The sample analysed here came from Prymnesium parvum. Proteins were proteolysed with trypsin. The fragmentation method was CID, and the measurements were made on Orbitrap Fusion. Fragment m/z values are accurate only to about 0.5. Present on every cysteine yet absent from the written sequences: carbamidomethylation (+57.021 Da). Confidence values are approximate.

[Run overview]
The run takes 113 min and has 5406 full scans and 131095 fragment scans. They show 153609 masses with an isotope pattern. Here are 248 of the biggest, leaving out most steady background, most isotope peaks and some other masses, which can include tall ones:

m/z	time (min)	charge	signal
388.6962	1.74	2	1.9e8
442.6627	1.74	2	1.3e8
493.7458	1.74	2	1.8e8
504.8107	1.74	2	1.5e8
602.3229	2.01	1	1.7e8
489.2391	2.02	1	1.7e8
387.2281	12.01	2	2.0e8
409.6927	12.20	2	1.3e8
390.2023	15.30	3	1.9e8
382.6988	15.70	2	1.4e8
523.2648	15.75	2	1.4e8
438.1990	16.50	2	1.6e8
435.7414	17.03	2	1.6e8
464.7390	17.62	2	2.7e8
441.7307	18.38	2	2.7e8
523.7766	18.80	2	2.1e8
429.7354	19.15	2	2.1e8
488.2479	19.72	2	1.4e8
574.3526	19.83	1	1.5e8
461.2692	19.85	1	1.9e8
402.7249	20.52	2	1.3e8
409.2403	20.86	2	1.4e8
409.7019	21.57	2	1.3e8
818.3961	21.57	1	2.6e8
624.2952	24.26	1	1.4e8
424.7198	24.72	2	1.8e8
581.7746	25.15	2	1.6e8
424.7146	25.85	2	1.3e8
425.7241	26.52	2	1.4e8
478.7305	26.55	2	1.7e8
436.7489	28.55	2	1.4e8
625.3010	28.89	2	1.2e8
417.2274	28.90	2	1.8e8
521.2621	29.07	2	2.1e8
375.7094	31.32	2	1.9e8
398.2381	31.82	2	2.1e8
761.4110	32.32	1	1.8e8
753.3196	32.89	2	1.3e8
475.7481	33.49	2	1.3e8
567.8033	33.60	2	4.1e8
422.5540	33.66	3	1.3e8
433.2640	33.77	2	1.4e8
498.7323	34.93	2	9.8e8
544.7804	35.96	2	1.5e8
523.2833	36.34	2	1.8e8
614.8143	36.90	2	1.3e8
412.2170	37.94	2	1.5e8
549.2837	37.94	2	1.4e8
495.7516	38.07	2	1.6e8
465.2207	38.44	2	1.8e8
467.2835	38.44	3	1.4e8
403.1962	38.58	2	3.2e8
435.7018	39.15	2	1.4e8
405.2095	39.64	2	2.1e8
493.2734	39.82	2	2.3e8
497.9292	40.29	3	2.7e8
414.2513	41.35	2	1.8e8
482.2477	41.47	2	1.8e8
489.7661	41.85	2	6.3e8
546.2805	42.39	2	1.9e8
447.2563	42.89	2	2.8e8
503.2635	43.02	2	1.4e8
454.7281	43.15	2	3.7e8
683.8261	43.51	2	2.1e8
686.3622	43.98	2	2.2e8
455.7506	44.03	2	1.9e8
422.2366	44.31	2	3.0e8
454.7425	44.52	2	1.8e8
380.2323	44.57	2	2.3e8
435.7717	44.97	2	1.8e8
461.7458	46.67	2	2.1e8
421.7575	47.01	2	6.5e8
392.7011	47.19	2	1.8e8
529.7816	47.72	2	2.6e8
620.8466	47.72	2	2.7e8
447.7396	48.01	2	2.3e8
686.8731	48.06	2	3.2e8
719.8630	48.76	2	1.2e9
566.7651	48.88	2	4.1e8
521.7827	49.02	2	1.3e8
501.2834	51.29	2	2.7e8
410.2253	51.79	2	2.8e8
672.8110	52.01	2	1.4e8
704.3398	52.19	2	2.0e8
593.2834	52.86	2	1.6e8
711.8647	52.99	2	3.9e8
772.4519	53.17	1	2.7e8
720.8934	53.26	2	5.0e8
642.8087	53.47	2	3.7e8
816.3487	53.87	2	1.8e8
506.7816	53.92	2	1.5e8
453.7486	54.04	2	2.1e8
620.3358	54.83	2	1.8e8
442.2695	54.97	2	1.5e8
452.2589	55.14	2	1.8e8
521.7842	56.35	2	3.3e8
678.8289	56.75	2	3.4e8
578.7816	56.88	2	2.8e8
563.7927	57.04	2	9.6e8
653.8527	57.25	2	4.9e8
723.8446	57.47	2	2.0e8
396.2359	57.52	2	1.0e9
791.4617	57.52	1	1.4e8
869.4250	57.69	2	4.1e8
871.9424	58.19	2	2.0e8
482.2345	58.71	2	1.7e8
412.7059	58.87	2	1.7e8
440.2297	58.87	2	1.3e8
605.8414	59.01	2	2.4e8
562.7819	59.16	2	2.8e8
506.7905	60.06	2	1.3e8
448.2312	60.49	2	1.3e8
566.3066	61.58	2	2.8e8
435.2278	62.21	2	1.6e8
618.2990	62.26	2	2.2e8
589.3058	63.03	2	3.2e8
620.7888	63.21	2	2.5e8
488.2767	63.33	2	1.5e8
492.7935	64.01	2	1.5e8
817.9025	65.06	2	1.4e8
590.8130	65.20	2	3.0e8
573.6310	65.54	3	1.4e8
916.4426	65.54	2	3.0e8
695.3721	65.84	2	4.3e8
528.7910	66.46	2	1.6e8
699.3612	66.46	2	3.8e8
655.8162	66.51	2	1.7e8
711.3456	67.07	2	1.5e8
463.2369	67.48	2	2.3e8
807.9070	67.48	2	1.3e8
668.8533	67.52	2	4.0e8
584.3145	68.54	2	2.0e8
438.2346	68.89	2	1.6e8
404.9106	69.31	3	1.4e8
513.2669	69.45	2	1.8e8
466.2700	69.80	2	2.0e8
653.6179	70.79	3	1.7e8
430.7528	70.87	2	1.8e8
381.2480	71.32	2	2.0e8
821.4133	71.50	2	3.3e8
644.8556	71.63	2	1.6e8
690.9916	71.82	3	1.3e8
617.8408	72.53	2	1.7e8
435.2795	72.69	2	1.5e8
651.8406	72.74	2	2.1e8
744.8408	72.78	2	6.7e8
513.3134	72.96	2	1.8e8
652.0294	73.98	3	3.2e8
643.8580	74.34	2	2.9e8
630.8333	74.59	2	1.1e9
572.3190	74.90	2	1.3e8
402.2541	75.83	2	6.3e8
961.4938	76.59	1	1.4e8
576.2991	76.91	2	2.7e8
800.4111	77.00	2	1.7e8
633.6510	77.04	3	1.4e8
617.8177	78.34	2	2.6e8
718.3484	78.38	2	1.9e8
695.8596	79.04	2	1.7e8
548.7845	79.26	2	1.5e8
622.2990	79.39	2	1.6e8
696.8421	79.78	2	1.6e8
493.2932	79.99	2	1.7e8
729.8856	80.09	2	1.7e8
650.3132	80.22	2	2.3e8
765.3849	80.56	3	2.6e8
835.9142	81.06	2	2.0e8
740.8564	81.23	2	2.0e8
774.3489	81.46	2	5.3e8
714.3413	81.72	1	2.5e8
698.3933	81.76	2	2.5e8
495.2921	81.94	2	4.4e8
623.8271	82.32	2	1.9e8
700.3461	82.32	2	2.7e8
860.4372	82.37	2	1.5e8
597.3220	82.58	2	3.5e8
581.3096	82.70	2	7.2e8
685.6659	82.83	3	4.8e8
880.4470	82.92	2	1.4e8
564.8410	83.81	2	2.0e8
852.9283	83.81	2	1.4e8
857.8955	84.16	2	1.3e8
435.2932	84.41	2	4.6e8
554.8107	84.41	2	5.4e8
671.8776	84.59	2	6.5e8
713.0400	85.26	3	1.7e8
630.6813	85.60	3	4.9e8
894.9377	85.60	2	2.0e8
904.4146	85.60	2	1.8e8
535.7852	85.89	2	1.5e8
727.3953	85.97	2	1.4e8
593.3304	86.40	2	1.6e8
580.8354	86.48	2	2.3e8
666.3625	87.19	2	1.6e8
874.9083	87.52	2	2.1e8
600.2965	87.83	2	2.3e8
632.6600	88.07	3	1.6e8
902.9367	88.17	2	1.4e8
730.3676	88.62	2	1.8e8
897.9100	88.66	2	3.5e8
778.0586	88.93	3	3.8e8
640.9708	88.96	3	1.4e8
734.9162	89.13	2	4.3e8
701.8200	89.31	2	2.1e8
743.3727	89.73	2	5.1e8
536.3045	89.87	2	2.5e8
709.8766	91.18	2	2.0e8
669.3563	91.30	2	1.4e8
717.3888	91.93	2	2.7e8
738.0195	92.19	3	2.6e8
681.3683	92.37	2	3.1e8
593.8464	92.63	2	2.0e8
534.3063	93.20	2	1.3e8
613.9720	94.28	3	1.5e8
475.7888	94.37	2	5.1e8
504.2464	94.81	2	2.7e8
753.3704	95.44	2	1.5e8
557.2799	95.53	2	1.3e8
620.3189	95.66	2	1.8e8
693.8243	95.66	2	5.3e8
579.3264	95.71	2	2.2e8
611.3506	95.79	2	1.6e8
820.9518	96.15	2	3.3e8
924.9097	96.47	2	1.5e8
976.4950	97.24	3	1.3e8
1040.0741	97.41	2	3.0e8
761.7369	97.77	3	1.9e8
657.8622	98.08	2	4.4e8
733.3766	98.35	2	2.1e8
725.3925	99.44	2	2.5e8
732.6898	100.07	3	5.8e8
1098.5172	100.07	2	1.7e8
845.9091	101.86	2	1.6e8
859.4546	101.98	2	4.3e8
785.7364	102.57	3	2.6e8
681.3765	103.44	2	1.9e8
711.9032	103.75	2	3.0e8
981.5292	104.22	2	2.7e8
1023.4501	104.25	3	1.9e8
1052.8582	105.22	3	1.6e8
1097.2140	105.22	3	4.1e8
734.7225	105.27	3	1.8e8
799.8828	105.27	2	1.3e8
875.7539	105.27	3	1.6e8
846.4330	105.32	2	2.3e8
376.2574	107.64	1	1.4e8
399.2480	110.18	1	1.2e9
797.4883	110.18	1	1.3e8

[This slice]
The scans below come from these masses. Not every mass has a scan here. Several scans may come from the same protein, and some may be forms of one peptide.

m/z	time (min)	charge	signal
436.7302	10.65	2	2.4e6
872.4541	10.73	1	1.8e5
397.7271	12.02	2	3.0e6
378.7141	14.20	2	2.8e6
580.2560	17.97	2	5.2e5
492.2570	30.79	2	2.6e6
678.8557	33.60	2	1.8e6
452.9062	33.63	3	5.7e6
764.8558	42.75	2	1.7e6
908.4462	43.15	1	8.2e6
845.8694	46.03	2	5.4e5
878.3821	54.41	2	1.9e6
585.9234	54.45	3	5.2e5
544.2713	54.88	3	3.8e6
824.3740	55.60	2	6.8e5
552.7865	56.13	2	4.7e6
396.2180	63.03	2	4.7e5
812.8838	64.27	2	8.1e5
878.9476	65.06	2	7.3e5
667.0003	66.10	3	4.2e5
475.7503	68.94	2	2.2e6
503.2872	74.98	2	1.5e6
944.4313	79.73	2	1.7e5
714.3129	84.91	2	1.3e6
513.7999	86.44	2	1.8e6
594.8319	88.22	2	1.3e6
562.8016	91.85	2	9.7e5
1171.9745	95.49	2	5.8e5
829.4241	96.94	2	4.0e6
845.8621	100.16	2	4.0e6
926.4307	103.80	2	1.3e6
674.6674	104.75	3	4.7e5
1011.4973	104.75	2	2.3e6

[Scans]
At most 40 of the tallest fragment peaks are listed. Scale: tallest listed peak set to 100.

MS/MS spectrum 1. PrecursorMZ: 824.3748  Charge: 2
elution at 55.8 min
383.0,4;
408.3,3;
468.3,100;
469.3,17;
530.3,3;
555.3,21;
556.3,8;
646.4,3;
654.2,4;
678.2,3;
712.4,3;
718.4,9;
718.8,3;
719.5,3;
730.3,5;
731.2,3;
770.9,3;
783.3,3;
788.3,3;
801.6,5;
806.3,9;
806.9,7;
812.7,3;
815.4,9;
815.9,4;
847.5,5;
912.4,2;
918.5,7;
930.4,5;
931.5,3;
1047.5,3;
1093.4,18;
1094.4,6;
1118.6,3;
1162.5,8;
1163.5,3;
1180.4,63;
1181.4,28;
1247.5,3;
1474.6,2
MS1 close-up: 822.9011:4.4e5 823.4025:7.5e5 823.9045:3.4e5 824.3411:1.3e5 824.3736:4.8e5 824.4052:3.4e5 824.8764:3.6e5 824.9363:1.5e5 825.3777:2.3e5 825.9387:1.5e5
Rank 1: EAEAEAEAEYSPPVR
How sure: 99%
Other contenders: none in contention
Source protein: threonine--tRNA ligase (AB1Y20_015389, A0AB34K016)
Ions assigned: 383.0 [b4-H2O] | 468.3 [y4] | 469.3 [y4 isotope] | 530.3 [b5] | 555.3 [y5] | 556.3 [y5 isotope] | 718.4 [y6] | 730.3 [b7] | 731.2 [b7 isotope] | 783.3 [b8-H2O] | 815.4 [parent-H2O 2+] | 847.5 [y7] | 912.4 [b9-H2O] | 918.5 [y8] | 930.4 [b9] | 931.5 [b9 isotope] | 1047.5 [y9] | 1093.4 [b10] | 1094.4 [b10 isotope] | 1118.6 [y10] | 1162.5 [b11-H2O] | 1163.5 [b11-H2O isotope] | 1180.4 [b11] | 1181.4 [b11 isotope] | 1247.5 [y11]

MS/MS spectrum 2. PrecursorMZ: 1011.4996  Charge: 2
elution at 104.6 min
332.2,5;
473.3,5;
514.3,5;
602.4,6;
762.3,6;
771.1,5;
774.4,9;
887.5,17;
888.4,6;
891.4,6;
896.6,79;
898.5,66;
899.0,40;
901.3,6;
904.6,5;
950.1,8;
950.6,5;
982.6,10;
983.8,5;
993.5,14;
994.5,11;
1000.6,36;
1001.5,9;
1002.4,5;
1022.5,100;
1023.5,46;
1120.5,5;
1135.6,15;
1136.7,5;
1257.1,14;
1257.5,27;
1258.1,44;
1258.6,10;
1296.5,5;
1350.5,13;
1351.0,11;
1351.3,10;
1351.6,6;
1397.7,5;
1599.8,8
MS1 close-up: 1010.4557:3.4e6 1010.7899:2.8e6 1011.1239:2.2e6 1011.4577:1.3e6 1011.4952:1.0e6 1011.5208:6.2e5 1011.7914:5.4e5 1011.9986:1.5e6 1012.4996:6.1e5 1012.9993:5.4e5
Rank 1: LLPVSDDFLPYCEQVAR
How sure: 99%
Other contenders: none in contention
Source protein: threonine--tRNA ligase (AB1Y20_015389, A0AB34K016)
Ions assigned: 473.3 [y4] | 602.4 [y5] | 762.3 [y6] | 887.5 [b8] | 888.4 [b8 isotope] | 898.5 [y15 2+] | 982.6 [b9-H2O] | 1000.6 [b9] | 1001.5 [b9 isotope] | 1022.5 [y8] | 1023.5 [y8 isotope] | 1135.6 [y9] | 1136.7 [y9 isotope] | 1397.7 [y11] | 1599.8 [y13]

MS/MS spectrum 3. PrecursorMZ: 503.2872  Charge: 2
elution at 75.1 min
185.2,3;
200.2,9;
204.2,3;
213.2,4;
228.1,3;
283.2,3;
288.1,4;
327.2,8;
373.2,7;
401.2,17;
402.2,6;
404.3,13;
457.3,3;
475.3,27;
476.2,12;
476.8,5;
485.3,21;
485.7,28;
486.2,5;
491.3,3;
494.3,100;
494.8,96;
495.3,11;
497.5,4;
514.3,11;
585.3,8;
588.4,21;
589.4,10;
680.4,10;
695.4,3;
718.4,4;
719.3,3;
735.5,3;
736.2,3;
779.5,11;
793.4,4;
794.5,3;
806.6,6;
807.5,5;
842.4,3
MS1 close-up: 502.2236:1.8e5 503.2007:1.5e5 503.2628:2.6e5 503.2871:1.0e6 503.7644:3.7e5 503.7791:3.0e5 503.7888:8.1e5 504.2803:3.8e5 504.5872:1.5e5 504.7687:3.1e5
Rank 1: QAAFLASLGK
How sure: 99%
Other contenders: none in contention
Source protein: Eukaryotic translation initiation factor 5B (AB1Y20_020931, A0AB34JIY8)
Ions assigned: 200.2 [b2] | 204.2 [y2] | 401.2 [b4-NH3] | 402.2 [b4-NH3 isotope] | 404.3 [y4] | 457.3 [y5-H2O] | 475.3 [y5] | 476.2 [y5 isotope] | 494.3 [parent-H2O 2+] | 514.3 [b5-NH3] | 585.3 [b6-NH3] | 588.4 [y6] | 589.4 [y6 isotope] | 718.4 [y7-NH3] | 735.5 [y7] | 806.6 [y8] | 842.4 [b9-NH3]

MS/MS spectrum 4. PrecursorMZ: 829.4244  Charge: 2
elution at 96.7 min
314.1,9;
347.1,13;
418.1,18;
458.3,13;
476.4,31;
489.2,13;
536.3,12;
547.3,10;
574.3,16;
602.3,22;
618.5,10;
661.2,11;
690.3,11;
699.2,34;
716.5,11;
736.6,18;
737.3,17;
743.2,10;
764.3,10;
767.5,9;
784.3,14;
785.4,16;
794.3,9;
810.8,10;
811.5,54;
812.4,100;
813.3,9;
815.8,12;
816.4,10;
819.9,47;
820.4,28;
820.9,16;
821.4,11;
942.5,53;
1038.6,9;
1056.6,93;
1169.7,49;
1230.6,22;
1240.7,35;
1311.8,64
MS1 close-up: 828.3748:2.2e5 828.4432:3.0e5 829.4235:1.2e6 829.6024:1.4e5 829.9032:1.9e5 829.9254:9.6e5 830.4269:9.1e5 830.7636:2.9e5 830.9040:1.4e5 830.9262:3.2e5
Rank 1: WCAALNLPNAASLTR
How sure: 99%
Other contenders: none in contention
Source protein: Uncharacterized protein (AB1Y20_002822, A0AB34JBV4)
Ions assigned: 347.1 [b2] | 418.1 [b3] | 458.3 [y4-H2O] | 476.4 [y4] | 489.2 [b4] | 547.3 [y5] | 574.3 [a5] | 602.3 [b5] | 618.5 [y6] | 699.2 [b6-NH3] | 736.6 [y14 2+] | 811.5 [b7-H2O] | 812.4 [b7-NH3 or y8-NH3] | 820.4 [parent-H2O 2+] | 942.5 [y9] | 1038.6 [y10-H2O] | 1056.6 [y10] | 1169.7 [y11] | 1240.7 [y12] | 1311.8 [y13]

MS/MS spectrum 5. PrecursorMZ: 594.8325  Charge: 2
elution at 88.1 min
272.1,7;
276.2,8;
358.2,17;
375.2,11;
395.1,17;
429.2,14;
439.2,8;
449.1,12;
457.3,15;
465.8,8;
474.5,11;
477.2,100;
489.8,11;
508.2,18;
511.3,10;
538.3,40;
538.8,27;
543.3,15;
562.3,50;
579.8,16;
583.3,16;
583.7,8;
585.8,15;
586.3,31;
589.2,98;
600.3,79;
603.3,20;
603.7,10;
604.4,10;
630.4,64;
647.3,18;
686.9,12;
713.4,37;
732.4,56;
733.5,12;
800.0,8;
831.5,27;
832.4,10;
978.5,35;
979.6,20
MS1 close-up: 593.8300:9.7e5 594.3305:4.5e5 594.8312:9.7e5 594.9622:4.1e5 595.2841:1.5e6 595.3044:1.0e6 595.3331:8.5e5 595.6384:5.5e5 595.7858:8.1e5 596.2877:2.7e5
Rank 1: LPFVEEVVTR
How sure: 99%
Other contenders: none in contention
Source protein: threonine--tRNA ligase (AB1Y20_015389, A0AB34K016)
Ions assigned: 276.2 [y2] | 358.2 [b3] | 375.2 [y3] | 429.2 [a4] | 439.2 [b4-H2O] | 457.3 [b4] | 474.5 [y4] | 489.8 [y8 2+] | 538.3 [y9 2+] | 585.8 [parent-H2O 2+] | 603.3 [y5] | 732.4 [y6] | 733.5 [y6 isotope] | 831.5 [y7] | 832.4 [y7 isotope] | 978.5 [y8] | 979.6 [y8 isotope]

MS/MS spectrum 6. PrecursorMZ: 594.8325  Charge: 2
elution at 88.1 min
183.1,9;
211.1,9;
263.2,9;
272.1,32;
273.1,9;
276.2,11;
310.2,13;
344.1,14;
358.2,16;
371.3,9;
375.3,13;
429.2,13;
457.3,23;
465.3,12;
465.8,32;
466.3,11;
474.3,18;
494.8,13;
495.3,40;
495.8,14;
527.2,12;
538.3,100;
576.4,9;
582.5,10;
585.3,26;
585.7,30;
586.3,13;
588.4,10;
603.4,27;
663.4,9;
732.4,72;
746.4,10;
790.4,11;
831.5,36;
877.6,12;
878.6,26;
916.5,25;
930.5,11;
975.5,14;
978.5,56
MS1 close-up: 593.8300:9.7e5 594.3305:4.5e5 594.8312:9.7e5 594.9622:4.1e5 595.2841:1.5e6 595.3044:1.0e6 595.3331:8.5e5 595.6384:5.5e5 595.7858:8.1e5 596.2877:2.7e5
The same precursor as scan 5 and at about the same time. The peaks in common include scan 5's y2, y3, y4, y5, y6, y7, y8 and y9 2+.
Rank 1: LPFVEEVVTR
How sure: 99%
Other contenders: none in contention
Source protein: threonine--tRNA ligase (AB1Y20_015389, A0AB34K016)
Ions assigned: 183.1 [a2] | 211.1 [b2] | 276.2 [y2] | 358.2 [b3] | 375.3 [y3] | 429.2 [a4] | 457.3 [b4] | 474.3 [y4] | 538.3 [y9 2+] | 585.7 [parent-H2O 2+] | 603.4 [y5] | 732.4 [y6] | 831.5 [y7] | 978.5 [y8]

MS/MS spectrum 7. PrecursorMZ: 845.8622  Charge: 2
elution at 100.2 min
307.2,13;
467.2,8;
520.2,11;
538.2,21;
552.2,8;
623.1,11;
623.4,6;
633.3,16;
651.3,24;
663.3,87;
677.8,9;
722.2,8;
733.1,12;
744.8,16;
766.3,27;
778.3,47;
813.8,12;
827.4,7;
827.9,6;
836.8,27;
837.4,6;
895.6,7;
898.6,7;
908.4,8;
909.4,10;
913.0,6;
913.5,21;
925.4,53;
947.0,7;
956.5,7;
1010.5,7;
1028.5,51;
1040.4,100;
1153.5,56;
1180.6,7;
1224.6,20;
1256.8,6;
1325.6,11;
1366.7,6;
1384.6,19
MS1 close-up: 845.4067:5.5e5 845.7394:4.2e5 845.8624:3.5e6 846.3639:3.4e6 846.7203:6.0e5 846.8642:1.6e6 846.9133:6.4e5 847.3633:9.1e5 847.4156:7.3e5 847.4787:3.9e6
Rank 1: AMYTALDFDPMQCK
How sure: 99%
Other contenders: none in contention
Source protein: Uncharacterized protein (AB1Y20_002822, A0AB34JBV4)
Ions assigned: 307.2 [y2] | 467.2 [b4] | 520.2 [b5-H2O] | 538.2 [b5] | 623.4 [a6] | 633.3 [b6-H2O] | 651.3 [b6] | 663.3 [y5] | 744.8 [y12 2+] | 766.3 [b7] | 778.3 [y6] | 836.8 [parent-H2O 2+] | 908.4 [y7-NH3] | 913.5 [b8] | 925.4 [y7] | 1010.5 [b9-H2O] | 1028.5 [b9] | 1040.4 [y8] | 1153.5 [y9] | 1224.6 [y10] | 1325.6 [y11] | 1366.7 [b12-H2O] | 1384.6 [b12]

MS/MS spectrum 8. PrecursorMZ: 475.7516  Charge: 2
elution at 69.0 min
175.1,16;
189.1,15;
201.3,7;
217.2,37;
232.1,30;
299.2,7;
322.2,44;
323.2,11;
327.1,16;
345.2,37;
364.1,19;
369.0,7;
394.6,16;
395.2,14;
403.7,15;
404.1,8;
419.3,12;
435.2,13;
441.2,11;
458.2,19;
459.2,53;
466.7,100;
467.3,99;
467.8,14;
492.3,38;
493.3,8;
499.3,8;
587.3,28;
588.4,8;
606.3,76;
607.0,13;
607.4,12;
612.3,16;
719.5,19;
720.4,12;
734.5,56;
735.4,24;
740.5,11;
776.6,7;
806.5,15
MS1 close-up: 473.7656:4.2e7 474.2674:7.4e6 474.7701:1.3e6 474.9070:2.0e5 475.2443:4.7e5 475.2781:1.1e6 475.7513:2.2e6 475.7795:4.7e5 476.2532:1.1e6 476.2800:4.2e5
Rank 1: SGSLNGLFR
How sure: 90%
Other contenders: none in contention
Source protein: threonine--tRNA ligase (AB1Y20_015389, A0AB34K016)
Ions assigned: 175.1 [y1] | 232.1 [b3] | 322.2 [y2] | 327.1 [b4-H2O] | 345.2 [b4] | 403.7 [y7 2+] | 435.2 [y3] | 441.2 [b5-H2O] | 459.2 [b5] | 466.7 [parent-H2O 2+] | 492.3 [y4] | 493.3 [y4 isotope] | 499.3 [b6-NH3] | 606.3 [y5] | 612.3 [b7-NH3] | 719.5 [y6] | 806.5 [y7]

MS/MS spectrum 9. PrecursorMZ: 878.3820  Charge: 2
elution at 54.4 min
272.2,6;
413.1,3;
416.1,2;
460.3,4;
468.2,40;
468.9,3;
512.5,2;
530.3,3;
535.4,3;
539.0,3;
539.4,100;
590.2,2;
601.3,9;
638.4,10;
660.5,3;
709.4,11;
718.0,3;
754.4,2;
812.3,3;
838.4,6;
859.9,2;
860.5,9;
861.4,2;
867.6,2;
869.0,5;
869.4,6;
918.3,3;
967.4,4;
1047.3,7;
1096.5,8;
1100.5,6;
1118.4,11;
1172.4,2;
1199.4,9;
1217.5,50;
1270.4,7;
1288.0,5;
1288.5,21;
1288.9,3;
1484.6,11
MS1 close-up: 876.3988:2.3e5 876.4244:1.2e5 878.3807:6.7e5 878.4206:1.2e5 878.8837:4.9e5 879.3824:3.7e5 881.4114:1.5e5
Rank 1: AGGDDDEEEEAVAPVPR
How sure: 99%
Other contenders: none in contention
Source protein: Eukaryotic translation initiation factor 5B (AB1Y20_020931, A0AB34JIY8)
Ions assigned: 272.2 [y2] | 416.1 [b5] | 468.2 [y4] | 539.4 [y5] | 638.4 [y6] | 709.4 [y7] | 838.4 [y8] | 869.4 [parent-H2O 2+] | 918.3 [b9] | 967.4 [y9] | 1047.3 [b10] | 1096.5 [y10] | 1100.5 [b11-H2O] | 1118.4 [b11] | 1199.4 [b12-H2O] | 1217.5 [b12] | 1270.4 [b13-H2O] | 1288.5 [b13] | 1484.6 [b15]

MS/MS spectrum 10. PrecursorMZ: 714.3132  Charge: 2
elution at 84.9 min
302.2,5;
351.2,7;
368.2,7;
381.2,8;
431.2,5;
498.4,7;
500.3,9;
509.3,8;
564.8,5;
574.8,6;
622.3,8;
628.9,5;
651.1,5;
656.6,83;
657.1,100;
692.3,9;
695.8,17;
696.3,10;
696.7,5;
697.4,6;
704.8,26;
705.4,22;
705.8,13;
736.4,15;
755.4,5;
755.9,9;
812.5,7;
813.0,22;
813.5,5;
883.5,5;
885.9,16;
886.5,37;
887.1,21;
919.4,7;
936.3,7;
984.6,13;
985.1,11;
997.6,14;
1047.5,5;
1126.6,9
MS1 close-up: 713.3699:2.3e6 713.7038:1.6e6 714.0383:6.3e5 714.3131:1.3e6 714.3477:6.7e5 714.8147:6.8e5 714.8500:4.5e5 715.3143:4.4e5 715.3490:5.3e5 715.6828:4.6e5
Rank 1: DWENFNLQM[Oxidation]SK
How sure: 99%
Other contenders: none in contention
Source protein: Uncharacterized protein (AB1Y20_002822, A0AB34JBV4)
Ions assigned: 302.2 [b2] | 381.2 [y3] | 431.2 [b3] | 509.3 [y4] | 622.3 [y5] | 657.1 [y10 2+] | 692.3 [b5] | 705.4 [parent-H2O 2+] | 736.4 [y6] | 883.5 [y7] | 919.4 [b7] | 997.6 [y8] | 1047.5 [b8] | 1126.6 [y9]

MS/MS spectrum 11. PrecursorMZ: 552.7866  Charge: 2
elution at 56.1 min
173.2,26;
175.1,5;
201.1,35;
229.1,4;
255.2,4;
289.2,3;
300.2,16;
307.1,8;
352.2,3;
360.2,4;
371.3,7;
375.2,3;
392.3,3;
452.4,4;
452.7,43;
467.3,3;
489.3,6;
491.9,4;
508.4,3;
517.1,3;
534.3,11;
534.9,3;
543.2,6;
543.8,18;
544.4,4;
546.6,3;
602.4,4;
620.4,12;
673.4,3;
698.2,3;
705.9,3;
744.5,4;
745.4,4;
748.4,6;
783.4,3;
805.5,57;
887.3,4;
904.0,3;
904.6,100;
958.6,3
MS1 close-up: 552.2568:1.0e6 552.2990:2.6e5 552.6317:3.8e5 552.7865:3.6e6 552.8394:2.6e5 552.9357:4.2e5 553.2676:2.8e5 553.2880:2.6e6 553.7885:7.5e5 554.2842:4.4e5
Rank 1: TVVGQMEAAAK
How sure: 99%
Other contenders: none in contention
Source protein: threonine--tRNA ligase (AB1Y20_015389, A0AB34K016)
Ions assigned: 173.2 [a2] | 201.1 [b2] | 289.2 [y3] | 300.2 [b3] | 360.2 [y4] | 452.7 [y9 2+] | 467.3 [b5-H2O] | 489.3 [y5] | 543.8 [parent-H2O 2+] | 602.4 [y6-H2O] | 620.4 [y6] | 745.4 [b7] | 748.4 [y7] | 805.5 [y8] | 904.6 [y9] | 958.6 [b10]

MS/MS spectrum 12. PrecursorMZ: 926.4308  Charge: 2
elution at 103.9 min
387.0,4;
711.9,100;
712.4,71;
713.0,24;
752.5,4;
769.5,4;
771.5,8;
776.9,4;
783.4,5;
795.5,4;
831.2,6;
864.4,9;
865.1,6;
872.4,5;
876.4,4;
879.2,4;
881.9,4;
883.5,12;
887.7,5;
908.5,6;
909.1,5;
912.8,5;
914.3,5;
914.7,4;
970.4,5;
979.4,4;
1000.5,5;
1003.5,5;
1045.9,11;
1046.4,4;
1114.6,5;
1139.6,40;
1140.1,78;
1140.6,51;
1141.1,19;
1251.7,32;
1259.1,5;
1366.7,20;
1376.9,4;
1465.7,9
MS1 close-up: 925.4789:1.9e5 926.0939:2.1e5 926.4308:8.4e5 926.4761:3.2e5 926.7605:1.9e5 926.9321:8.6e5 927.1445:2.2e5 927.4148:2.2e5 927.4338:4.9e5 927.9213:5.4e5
Rank 1: GEAEVDPELEFDFGAVK
How sure: 90%
Other contenders: none in contention
Source protein: Eukaryotic translation initiation factor 5B (AB1Y20_020931, A0AB34JIY8)
Ions assigned: 783.4 [y7] | 1251.7 [y11] | 1366.7 [y12] | 1465.7 [y13]

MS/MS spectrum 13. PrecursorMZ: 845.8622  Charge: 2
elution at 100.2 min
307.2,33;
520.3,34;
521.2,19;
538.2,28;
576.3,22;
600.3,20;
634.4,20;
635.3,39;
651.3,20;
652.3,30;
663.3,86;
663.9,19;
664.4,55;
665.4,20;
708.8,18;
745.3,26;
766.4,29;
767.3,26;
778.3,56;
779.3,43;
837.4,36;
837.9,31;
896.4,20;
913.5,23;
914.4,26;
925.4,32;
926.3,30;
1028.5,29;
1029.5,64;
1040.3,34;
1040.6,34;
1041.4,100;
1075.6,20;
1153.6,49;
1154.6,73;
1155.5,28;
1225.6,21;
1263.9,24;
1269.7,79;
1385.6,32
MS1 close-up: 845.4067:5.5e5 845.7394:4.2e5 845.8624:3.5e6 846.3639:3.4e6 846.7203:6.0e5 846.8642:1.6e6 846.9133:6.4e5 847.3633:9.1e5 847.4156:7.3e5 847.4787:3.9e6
The same precursor as scan 7 and at about the same time. The peaks in common include scan 7's b8, b9, y2, y5, y6, y7, y8 and y9.
Rank 1: AMYTALDFDPMQCK
How sure: 99%
Other contenders: none in contention
Source protein: Uncharacterized protein (AB1Y20_002822, A0AB34JBV4)
Ions assigned: 307.2 [y2] | 520.3 [b5-H2O] | 538.2 [b5] | 634.4 [b6-NH3] | 651.3 [b6] | 663.3 [y5] | 745.3 [y12 2+] | 766.4 [b7] | 778.3 [y6] | 913.5 [b8] | 925.4 [y7] | 1028.5 [b9] | 1040.3 [y8] | 1153.6 [y9]

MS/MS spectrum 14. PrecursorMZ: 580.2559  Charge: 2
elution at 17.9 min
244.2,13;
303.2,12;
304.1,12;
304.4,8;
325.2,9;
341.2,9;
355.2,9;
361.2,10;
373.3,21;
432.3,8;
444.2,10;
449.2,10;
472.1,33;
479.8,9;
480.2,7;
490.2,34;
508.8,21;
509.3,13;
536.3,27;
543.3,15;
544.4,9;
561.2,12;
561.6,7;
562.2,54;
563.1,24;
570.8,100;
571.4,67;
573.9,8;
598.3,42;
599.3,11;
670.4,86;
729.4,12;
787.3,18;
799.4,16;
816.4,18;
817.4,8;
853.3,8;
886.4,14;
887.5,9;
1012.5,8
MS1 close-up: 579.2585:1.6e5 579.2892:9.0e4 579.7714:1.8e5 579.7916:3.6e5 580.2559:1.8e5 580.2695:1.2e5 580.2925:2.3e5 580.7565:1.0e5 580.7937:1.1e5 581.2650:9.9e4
Rank 1: SDASEPEAPEK
How sure: 99%
Other contenders: none in contention
Source protein: Eukaryotic translation initiation factor 5B (AB1Y20_020931, A0AB34JIY8)
Ions assigned: 355.2 [y3-H2O] | 361.2 [b4] | 373.3 [y3] | 444.2 [y4] | 472.1 [b5-H2O] | 490.2 [b5] | 570.8 [parent-H2O 2+] | 670.4 [y6] | 787.3 [b8] | 799.4 [y7] | 886.4 [y8] | 887.5 [y8 isotope]

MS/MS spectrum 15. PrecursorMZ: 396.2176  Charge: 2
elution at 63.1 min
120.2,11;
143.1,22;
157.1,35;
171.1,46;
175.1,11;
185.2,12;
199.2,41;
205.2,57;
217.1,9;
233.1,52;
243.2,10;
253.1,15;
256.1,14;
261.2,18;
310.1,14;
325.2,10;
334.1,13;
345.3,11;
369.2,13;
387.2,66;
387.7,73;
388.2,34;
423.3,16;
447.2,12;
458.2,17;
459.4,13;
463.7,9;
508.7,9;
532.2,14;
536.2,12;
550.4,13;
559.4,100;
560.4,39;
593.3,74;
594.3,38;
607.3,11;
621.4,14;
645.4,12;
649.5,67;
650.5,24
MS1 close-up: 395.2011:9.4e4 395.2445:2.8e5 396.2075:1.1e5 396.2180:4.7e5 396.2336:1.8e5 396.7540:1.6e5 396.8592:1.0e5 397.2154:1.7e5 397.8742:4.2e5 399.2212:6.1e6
Rank 1: not identified

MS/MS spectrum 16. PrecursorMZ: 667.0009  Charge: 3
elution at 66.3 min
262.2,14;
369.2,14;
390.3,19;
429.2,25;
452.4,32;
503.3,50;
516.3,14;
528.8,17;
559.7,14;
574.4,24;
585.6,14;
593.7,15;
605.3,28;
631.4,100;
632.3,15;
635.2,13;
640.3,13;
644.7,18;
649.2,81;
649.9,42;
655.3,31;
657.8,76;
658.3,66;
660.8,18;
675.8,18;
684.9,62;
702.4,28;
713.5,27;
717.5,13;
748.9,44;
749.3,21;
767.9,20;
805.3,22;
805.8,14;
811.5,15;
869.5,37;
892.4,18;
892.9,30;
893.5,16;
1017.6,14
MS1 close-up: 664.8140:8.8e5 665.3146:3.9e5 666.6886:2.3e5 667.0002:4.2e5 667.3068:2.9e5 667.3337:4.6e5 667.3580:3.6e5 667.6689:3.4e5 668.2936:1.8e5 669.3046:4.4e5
Rank 1: ATGYHAAASPLEGAAGAIQSR
How sure: 90%
Other contenders: none in contention
Source protein: Uncharacterized protein (AB1Y20_018721, A0AB34JS94)
Ions assigned: 262.2 [y2] | 390.3 [y3] | 503.3 [y4] | 574.4 [y5] | 585.6 [y12 2+ or b12 2+] | 631.4 [y6] | 632.3 [y6 isotope] | 649.2 [b14 2+] | 684.9 [b15 2+] | 702.4 [y7] | 713.5 [b16 2+] | 748.9 [b17 2+] | 805.3 [b18 2+] | 869.5 [b19 2+]

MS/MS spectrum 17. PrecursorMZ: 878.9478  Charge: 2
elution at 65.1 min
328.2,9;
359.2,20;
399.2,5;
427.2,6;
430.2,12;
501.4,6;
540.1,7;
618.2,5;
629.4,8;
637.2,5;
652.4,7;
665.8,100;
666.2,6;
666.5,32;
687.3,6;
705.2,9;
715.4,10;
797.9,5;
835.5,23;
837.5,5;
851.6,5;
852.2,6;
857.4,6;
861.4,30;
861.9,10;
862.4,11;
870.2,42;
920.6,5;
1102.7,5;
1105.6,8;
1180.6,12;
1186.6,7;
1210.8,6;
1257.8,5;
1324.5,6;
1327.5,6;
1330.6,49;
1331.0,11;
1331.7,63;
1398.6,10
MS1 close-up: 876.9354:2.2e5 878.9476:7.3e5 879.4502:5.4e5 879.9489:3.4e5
Rank 1: LDVVPGAGQQQYAAPSR
How sure: 90%
Other contenders: none in contention
Source protein: Uncharacterized protein (AB1Y20_018721, A0AB34JS94)
Ions assigned: 328.2 [b3] | 359.2 [y3] | 399.2 [a4] | 427.2 [b4] | 430.2 [y4] | 501.4 [y5] | 652.4 [b7] | 665.8 [y13 2+] | 715.4 [y14 2+] | 837.5 [b9] | 870.2 [parent-H2O 2+] | 920.6 [y8] | 1105.6 [y10] | 1327.5 [b13] | 1330.6 [y13] | 1398.6 [b14]

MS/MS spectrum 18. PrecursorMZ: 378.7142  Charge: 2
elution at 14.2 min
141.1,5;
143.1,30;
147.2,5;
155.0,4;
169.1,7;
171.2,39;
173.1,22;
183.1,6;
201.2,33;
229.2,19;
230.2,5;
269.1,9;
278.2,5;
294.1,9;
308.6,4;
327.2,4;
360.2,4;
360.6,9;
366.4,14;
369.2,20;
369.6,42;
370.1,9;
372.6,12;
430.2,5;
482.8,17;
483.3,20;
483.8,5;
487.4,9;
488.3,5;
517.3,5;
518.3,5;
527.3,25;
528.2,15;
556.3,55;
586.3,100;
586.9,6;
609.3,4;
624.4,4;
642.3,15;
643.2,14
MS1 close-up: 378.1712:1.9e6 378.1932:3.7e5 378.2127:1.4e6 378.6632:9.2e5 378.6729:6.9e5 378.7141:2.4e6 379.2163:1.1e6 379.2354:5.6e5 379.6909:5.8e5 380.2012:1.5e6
Rank 1: AVGVEPGK
How sure: 75%
Other contenders: something else (25%)
Source protein: Uncharacterized protein (AB1Y20_002822, A0AB34JBV4), if the peptide is right
Ions assigned: 143.1 [a2] | 147.2 [y1] | 171.2 [b2] | 327.2 [b4] | 369.6 [parent-H2O 2+] | 430.2 [y4] | 586.3 [y6]

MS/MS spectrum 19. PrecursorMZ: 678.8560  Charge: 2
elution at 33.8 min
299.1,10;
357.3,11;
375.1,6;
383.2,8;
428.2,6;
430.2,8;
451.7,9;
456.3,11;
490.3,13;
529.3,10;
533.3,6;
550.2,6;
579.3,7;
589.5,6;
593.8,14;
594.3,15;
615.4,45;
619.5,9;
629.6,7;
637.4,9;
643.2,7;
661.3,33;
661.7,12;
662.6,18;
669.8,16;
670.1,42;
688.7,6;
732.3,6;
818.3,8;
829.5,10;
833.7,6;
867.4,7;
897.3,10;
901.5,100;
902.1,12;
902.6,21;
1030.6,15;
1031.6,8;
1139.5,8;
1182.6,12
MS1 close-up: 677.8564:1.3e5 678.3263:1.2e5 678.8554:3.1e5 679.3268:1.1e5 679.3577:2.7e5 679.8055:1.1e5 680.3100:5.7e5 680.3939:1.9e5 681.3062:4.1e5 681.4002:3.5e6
Rank 1: AVGVEPGKESIDR
How sure: 99%
Other contenders: none in contention
Source protein: Uncharacterized protein (AB1Y20_002822, A0AB34JBV4)
Ions assigned: 299.1 [a4] | 428.2 [a5] | 456.3 [b5] | 490.3 [y4] | 593.8 [y11 2+] | 619.5 [y5] | 670.1 [parent-H2O 2+] | 867.4 [b9] | 901.5 [y8] | 1030.6 [y9] | 1031.6 [y9 isotope] | 1182.6 [b12]

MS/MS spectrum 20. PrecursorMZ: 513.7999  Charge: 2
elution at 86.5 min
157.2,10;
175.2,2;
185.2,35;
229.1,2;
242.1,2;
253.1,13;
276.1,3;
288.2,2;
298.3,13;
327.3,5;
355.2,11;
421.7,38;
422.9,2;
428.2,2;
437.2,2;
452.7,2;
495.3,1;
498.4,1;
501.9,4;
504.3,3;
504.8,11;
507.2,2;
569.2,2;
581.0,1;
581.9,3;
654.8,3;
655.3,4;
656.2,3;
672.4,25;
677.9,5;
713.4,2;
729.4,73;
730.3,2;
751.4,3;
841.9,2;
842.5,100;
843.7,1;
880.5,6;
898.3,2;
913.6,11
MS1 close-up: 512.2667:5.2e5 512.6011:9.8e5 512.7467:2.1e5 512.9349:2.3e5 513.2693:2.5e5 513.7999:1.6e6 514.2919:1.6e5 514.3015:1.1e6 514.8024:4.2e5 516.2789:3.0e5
Rank 1: IAIGPWIEK
How sure: 99%
Other contenders: none in contention
Source protein: threonine--tRNA ligase (AB1Y20_015389, A0AB34K016)
Ions assigned: 157.2 [a2] | 185.2 [b2] | 276.1 [y2] | 288.2 [y4 2+] | 298.3 [b3] | 327.3 [a4] | 355.2 [b4] | 421.7 [y7 2+] | 504.8 [parent-H2O 2+] | 655.3 [y5-NH3] | 672.4 [y5] | 729.4 [y6] | 730.3 [y6 isotope] | 751.4 [b7] | 842.5 [y7] | 843.7 [y7 isotope] | 880.5 [b8] | 913.6 [y8]

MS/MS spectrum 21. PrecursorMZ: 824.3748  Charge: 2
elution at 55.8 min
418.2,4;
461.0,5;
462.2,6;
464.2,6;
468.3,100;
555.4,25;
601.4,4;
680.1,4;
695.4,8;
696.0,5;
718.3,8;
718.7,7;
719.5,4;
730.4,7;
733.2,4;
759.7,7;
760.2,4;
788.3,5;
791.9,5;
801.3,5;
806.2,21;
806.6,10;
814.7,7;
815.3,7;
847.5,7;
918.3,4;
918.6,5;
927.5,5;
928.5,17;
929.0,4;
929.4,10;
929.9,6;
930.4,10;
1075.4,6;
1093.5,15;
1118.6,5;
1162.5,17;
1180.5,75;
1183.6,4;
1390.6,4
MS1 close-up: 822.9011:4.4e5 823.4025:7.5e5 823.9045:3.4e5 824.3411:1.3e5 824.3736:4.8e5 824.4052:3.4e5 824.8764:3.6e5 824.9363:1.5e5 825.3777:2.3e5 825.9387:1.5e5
The same precursor as scan 1 and at about the same time. Recurring here: scan 1's b10, b11, y4, y5, y6, y7, y8 and y10.
Rank 1: EAEAEAEAEYSPPVR
How sure: 99%
Other contenders: none in contention
Source protein: threonine--tRNA ligase (AB1Y20_015389, A0AB34K016)
Ions assigned: 468.3 [y4] | 555.4 [y5] | 601.4 [b6] | 718.3 [y6] | 730.4 [b7] | 801.3 [b8] | 847.5 [y7] | 918.6 [y8] | 930.4 [b9] | 1075.4 [b10-H2O] | 1093.5 [b10] | 1118.6 [y10] | 1162.5 [b11-H2O] | 1180.5 [b11]

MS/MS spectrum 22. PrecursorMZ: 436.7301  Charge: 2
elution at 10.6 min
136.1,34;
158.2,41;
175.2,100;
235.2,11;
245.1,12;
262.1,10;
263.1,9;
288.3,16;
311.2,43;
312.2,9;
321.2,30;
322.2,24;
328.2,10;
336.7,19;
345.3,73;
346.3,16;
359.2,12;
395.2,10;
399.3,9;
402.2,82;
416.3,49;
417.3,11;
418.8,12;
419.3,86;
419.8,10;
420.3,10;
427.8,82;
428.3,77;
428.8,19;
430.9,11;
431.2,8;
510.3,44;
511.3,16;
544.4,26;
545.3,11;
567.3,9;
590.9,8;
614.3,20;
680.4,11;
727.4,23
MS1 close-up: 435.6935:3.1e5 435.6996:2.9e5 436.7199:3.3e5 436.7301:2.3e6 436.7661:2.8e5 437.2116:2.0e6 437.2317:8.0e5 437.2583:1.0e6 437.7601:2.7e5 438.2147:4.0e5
Rank 1: EAQQAGLR
How sure: 99%
Other contenders: none in contention
Source protein: threonine--tRNA ligase (AB1Y20_015389, A0AB34K016)
Ions assigned: 175.2 [y1] | 288.3 [y2] | 311.2 [b3-H2O] | 328.2 [y3-NH3] | 336.7 [y6 2+] | 345.3 [y3] | 399.3 [y4-NH3] | 416.3 [y4] | 417.3 [y4 isotope] | 427.8 [parent-H2O 2+] | 510.3 [b5-H2O] | 544.4 [y5] | 545.3 [y5 isotope] | 567.3 [b6-H2O] | 680.4 [b7-H2O]

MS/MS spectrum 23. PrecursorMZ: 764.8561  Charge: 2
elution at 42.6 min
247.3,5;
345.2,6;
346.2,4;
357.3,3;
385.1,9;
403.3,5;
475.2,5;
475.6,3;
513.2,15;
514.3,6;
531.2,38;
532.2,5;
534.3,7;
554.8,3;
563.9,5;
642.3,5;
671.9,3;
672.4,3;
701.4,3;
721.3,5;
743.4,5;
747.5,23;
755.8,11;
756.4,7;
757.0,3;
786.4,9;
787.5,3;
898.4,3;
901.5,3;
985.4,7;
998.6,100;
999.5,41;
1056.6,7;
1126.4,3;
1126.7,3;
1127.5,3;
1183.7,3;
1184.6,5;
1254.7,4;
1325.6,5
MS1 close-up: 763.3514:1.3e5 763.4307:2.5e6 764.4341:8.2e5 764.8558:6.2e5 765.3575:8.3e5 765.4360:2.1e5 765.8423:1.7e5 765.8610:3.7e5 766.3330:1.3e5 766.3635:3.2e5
Rank 1: ADSEQPDPTLEAAGK
How sure: 99%
Other contenders: none in contention
Source protein: Eukaryotic translation initiation factor 5B (AB1Y20_020931, A0AB34JIY8)
Ions assigned: 345.2 [y7 2+] | 385.1 [b4-H2O] | 403.3 [b4] | 475.2 [y5] | 513.2 [b5-H2O] | 531.2 [b5] | 532.2 [b5 isotope] | 563.9 [y11 2+] | 671.9 [y13 2+] | 743.4 [b7] | 755.8 [parent-H2O 2+] | 786.4 [y8] | 787.5 [y8 isotope] | 901.5 [y9] | 998.6 [y10] | 999.5 [y10 isotope] | 1126.7 [y11] | 1183.7 [b11] | 1254.7 [b12]

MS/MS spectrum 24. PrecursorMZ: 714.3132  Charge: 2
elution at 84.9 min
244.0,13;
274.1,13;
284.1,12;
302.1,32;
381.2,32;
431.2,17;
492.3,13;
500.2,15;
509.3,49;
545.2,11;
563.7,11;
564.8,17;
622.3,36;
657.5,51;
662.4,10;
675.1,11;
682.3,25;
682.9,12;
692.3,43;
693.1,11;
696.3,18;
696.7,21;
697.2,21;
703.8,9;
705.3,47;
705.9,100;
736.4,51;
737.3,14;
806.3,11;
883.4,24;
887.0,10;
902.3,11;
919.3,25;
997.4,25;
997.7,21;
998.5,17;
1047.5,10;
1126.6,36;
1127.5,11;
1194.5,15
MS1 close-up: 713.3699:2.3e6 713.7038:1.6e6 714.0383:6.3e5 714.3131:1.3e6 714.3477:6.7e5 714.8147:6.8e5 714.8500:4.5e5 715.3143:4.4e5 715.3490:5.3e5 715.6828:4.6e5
Same precursor as scan 10 and at about the same time. Recurring here: scan 10's b8, y3, y4, y5, y6, y7, y8 and y9.
Rank 1: DWENFNLQM[Oxidation]SK
How sure: 99%
Other contenders: none in contention
Source protein: Uncharacterized protein (AB1Y20_002822, A0AB34JBV4)
Ions assigned: 274.1 [a2] | 284.1 [b2-H2O] | 302.1 [b2] | 381.2 [y3] | 431.2 [b3] | 492.3 [y4-NH3] | 509.3 [y4] | 545.2 [b4] | 622.3 [y5] | 692.3 [b5] | 693.1 [b5 isotope] | 705.3 [parent-H2O 2+] | 736.4 [y6] | 737.3 [y6 isotope] | 806.3 [b6] | 883.4 [y7] | 902.3 [b7-NH3] | 919.3 [b7] | 997.4 [y8] | 1047.5 [b8] | 1126.6 [y9] | 1127.5 [y9 isotope] | 1194.5 [b9]

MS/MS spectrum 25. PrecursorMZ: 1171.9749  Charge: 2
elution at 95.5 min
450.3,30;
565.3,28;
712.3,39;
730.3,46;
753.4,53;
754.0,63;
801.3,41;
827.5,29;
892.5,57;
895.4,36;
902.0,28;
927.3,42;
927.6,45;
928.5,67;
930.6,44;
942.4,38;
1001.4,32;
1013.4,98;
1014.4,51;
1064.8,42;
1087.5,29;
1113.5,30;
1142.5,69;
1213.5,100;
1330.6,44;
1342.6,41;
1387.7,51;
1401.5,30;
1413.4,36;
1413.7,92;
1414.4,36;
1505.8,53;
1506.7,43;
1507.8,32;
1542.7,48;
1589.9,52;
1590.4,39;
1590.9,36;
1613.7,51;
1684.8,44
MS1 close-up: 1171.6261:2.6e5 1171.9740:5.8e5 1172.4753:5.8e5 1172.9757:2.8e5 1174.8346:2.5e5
Rank 1: GGEGDGGEAAEAEAEADDFDFGVK
How sure: 99%
Other contenders: none in contention
Source protein: Eukaryotic translation initiation factor 5B (AB1Y20_020931, A0AB34JIY8)
Ions assigned: 450.3 [y4] | 565.3 [y5] | 712.3 [b9-H2O or y6] | 730.3 [b9] | 801.3 [b10] | 827.5 [y7] | 942.4 [y8] | 1001.4 [b12] | 1013.4 [y9] | 1014.4 [y9 isotope] | 1142.5 [y10] | 1213.5 [y11] | 1330.6 [b15] | 1342.6 [y12] | 1401.5 [b16] | 1413.7 [y13] | 1542.7 [y14] | 1613.7 [y15] | 1684.8 [y16]

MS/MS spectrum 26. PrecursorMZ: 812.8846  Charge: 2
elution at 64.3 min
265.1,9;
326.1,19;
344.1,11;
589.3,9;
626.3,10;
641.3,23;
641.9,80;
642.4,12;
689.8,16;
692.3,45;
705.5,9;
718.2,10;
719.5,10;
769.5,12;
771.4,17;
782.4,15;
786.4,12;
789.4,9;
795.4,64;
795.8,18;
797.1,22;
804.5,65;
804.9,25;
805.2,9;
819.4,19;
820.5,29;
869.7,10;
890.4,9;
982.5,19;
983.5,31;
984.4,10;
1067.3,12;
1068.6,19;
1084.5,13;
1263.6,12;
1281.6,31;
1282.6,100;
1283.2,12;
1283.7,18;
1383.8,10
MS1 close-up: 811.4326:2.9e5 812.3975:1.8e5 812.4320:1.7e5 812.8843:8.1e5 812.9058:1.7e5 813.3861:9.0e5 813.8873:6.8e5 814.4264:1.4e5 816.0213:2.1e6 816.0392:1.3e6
Rank 1: ELTPTTYTEEDVAR
How sure: 90%
Other contenders: none in contention
Source protein: Uncharacterized protein (AB1Y20_018721, A0AB34JS94)
Ions assigned: 326.1 [b3-H2O] | 344.1 [b3] | 589.3 [y5] | 641.3 [y11 2+] | 718.2 [y6] | 819.4 [y7] | 982.5 [y8] | 1281.6 [y11]

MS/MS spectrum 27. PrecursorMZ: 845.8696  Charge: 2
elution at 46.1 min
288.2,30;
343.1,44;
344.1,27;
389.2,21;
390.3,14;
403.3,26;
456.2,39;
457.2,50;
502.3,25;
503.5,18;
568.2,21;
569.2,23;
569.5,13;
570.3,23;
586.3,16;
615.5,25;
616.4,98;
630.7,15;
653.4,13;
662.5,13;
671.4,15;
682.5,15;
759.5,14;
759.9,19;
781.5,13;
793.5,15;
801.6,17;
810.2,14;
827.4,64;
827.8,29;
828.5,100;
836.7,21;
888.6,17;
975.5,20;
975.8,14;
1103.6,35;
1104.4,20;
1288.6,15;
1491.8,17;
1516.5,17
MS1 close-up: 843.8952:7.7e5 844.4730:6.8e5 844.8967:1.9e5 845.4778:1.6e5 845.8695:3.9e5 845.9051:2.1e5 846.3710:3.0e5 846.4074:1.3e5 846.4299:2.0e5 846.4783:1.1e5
Rank 1: AQEEEESEEQVDLR
How sure: 99%
Other contenders: none in contention
Source protein: Uncharacterized protein (AB1Y20_018721, A0AB34JS94)
Ions assigned: 288.2 [y2] | 403.3 [y3] | 502.3 [y4] | 569.2 [b5-H2O] | 570.3 [b5-NH3] | 759.5 [y6] | 801.6 [y13-H2O 2+] | 810.2 [y13 2+] | 836.7 [parent-H2O 2+] | 888.6 [y7] | 975.5 [y8] | 1288.6 [b11] | 1491.8 [y12] | 1516.5 [b13]

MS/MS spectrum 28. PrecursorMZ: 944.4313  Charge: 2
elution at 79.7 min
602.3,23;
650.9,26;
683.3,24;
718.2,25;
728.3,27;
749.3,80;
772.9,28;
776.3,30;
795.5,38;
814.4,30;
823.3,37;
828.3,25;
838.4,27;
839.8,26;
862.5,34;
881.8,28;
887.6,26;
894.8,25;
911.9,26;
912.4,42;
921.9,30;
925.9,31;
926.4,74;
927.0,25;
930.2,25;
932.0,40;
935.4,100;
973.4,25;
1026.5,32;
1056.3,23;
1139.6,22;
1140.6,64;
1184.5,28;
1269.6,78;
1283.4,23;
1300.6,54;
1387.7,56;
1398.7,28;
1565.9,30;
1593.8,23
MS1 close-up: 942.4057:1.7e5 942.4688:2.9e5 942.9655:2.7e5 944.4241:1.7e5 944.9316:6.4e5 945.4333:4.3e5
Rank 1: LETFQEMM[Oxidation]LQM[Oxidation]NAAAK
How sure: 50%
Other contenders: LETFQEM[Oxidation]MLQM[Oxidation]NAAAK (40%)
The fragments leave the site open.
Source protein: Uncharacterized protein (AB1Y20_002822, A0AB34JBV4)
Ions assigned (best match): 602.3 [b5-NH3] | 749.3 [y7] | 772.9 [y13 2+] | 814.4 [y14-H2O 2+] | 823.3 [y14 2+] | 862.5 [y8] | 935.4 [parent-H2O 2+] | 1026.5 [b8] | 1139.6 [b9] | 1140.6 [y10] | 1269.6 [y11]

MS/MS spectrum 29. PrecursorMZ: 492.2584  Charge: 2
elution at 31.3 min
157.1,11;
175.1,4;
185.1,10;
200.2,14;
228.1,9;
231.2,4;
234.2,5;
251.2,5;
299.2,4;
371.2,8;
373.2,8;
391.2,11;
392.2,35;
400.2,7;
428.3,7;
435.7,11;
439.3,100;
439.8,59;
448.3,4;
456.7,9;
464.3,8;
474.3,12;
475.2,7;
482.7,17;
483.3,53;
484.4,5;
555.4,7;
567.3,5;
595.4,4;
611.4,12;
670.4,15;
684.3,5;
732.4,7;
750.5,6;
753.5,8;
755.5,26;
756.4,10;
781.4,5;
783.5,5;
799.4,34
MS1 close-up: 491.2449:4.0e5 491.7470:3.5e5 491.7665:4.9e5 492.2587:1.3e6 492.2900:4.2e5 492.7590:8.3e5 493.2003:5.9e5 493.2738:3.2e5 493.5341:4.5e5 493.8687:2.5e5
Rank 1: ALEDALHSK
How sure: 99%
Other contenders: none in contention
Source protein: threonine--tRNA ligase (AB1Y20_015389, A0AB34K016)
Ions assigned: 157.1 [a2] | 185.1 [b2] | 234.2 [y2] | 371.2 [y3] | 391.2 [y7-H2O 2+] | 400.2 [y7 2+] | 456.7 [y8 2+] | 483.3 [parent-H2O 2+] | 555.4 [y5] | 595.4 [b6-H2O] | 670.4 [y6] | 732.4 [b7-H2O] | 750.5 [b7] | 781.4 [y7-H2O] | 799.4 [y7]

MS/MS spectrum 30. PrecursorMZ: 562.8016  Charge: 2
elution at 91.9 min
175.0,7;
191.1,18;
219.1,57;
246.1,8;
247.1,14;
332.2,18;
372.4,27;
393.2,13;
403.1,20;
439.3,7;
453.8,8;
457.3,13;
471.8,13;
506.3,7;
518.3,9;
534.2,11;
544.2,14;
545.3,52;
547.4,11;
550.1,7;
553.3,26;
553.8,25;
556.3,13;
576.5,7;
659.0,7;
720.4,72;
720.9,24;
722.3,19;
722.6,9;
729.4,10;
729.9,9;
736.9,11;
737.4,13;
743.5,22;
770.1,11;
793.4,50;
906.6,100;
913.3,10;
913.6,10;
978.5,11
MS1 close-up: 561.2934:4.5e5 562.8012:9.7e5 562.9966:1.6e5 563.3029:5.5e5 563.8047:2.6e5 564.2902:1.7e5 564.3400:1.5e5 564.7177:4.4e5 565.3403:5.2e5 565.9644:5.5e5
Rank 1: SMLADTLFVK
How sure: 99%
Other contenders: none in contention
Source protein: TLDc domain-containing protein (AB1Y20_023587, A0AB34JEP7)
Ions assigned: 191.1 [a2] | 219.1 [b2] | 246.1 [y2] | 332.2 [b3] | 393.2 [y3] | 403.1 [b4] | 453.8 [y8 2+] | 506.3 [y4] | 518.3 [b5] | 553.8 [parent-H2O 2+] | 793.4 [y7] | 906.6 [y8] | 978.5 [b9]

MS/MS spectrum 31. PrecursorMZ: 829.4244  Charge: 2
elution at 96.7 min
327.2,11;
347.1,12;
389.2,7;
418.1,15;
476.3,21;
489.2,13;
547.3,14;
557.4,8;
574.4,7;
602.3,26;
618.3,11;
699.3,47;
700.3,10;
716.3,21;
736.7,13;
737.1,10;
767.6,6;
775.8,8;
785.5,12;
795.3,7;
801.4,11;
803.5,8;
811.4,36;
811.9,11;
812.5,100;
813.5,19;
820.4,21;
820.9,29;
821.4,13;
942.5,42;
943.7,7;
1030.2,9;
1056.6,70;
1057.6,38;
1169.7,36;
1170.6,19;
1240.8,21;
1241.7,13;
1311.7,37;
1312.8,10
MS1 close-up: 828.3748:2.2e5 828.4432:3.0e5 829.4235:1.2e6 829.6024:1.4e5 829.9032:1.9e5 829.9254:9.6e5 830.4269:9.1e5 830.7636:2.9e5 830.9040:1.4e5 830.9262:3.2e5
Same precursor as scan 4 and at about the same time. Recurring here: scan 4's y5, y6, y9, y10, y11, y12, y13 and y14 2+.
Rank 1: WCAALNLPNAASLTR
How sure: 99%
Other contenders: none in contention
Source protein: Uncharacterized protein (AB1Y20_002822, A0AB34JBV4)
Ions assigned: 347.1 [b2] | 389.2 [y3] | 418.1 [b3] | 476.3 [y4] | 489.2 [b4] | 547.3 [y5] | 574.4 [a5] | 602.3 [b5] | 618.3 [y6] | 699.3 [b6-NH3] | 700.3 [b6-NH3 isotope] | 716.3 [b6] | 736.7 [y14 2+] | 801.4 [a7] | 811.4 [b7-H2O] | 820.4 [parent-H2O 2+] | 942.5 [y9] | 943.7 [y9 isotope] | 1056.6 [y10] | 1057.6 [y10 isotope] | 1169.7 [y11] | 1170.6 [y11 isotope] | 1240.8 [y12] | 1241.7 [y12 isotope] | 1311.7 [y13] | 1312.8 [y13 isotope]

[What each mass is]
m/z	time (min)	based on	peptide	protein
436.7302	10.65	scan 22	EAQQAGLR	threonine--tRNA ligase (A0AB34K016)
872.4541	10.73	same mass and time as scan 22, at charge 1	EAQQAGLR	threonine--tRNA ligase (A0AB34K016)
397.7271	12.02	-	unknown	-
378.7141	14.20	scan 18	AVGVEPGK (uncertain)	Uncharacterized protein (A0AB34JBV4), if the peptide is right
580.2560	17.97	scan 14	SDASEPEAPEK	Eukaryotic translation initiation factor 5B (A0AB34JIY8)
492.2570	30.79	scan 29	ALEDALHSK	threonine--tRNA ligase (A0AB34K016)
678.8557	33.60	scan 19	AVGVEPGKESIDR	Uncharacterized protein (A0AB34JBV4)
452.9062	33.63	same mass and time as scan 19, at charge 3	AVGVEPGKESIDR	Uncharacterized protein (A0AB34JBV4)
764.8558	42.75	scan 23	ADSEQPDPTLEAAGK	Eukaryotic translation initiation factor 5B (A0AB34JIY8)
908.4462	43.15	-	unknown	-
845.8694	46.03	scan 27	AQEEEESEEQVDLR	Uncharacterized protein (A0AB34JS94)
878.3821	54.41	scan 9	AGGDDDEEEEAVAPVPR	Eukaryotic translation initiation factor 5B (A0AB34JIY8)
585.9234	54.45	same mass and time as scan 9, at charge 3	AGGDDDEEEEAVAPVPR	Eukaryotic translation initiation factor 5B (A0AB34JIY8)
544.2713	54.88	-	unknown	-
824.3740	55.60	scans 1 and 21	EAEAEAEAEYSPPVR	threonine--tRNA ligase (A0AB34K016)
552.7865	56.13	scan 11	TVVGQMEAAAK	threonine--tRNA ligase (A0AB34K016)
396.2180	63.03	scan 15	unknown	-
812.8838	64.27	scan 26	ELTPTTYTEEDVAR	Uncharacterized protein (A0AB34JS94)
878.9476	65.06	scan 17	LDVVPGAGQQQYAAPSR	Uncharacterized protein (A0AB34JS94)
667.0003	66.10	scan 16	ATGYHAAASPLEGAAGAIQSR	Uncharacterized protein (A0AB34JS94)
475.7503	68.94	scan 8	SGSLNGLFR	threonine--tRNA ligase (A0AB34K016)
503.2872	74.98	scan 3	QAAFLASLGK	Eukaryotic translation initiation factor 5B (A0AB34JIY8)
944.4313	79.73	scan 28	LETFQEMM[Oxidation]LQM[Oxidation]NAAAK (site uncertain)	Uncharacterized protein (A0AB34JBV4)
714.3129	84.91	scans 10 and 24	DWENFNLQM[Oxidation]SK	Uncharacterized protein (A0AB34JBV4)
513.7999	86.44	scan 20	IAIGPWIEK	threonine--tRNA ligase (A0AB34K016)
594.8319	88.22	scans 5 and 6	LPFVEEVVTR	threonine--tRNA ligase (A0AB34K016)
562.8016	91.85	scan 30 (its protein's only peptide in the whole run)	SMLADTLFVK	TLDc domain-containing protein (A0AB34JEP7) (rests on one peptide)
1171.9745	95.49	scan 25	GGEGDGGEAAEAEAEADDFDFGVK	Eukaryotic translation initiation factor 5B (A0AB34JIY8)
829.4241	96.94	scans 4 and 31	WCAALNLPNAASLTR	Uncharacterized protein (A0AB34JBV4)
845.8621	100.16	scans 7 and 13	AMYTALDFDPMQCK	Uncharacterized protein (A0AB34JBV4)
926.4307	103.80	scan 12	GEAEVDPELEFDFGAVK	Eukaryotic translation initiation factor 5B (A0AB34JIY8)
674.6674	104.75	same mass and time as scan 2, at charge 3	LLPVSDDFLPYCEQVAR	threonine--tRNA ligase (A0AB34K016)
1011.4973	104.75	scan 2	LLPVSDDFLPYCEQVAR	threonine--tRNA ligase (A0AB34K016)

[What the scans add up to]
- Scans 1, 2, 5, 6, 8, 11, 20, 21, 22 and 29: 8 peptides of threonine--tRNA ligase (AB1Y20_015389, A0AB34K016). These scans cover residues 55-69, 103-111, 143-152, 384-392, 457-465, 561-585 and 644-654 of its 668 residues.
- Scans 3, 9, 12, 14, 23 and 25: 6 peptides of Eukaryotic translation initiation factor 5B (AB1Y20_020931, A0AB34JIY8). These scans cover residues 47-70, 166-180, 336-352, 704-720 and 1156-1176 of its 1970 residues.
- Scans 4, 7, 10, 13, 19, 24, 28 and 31: 5 peptides of Uncharacterized protein (AB1Y20_002822, A0AB34JBV4). These scans cover residues 112-125 and 173-227 of its 258 residues. Scan 18 may belong here too.
- Scans 16, 17, 26 and 27: 4 peptides of Uncharacterized protein (AB1Y20_018721, A0AB34JS94). These scans cover residues 9-29, 755-768, 1037-1050 and 1314-1330 of its 1358 residues.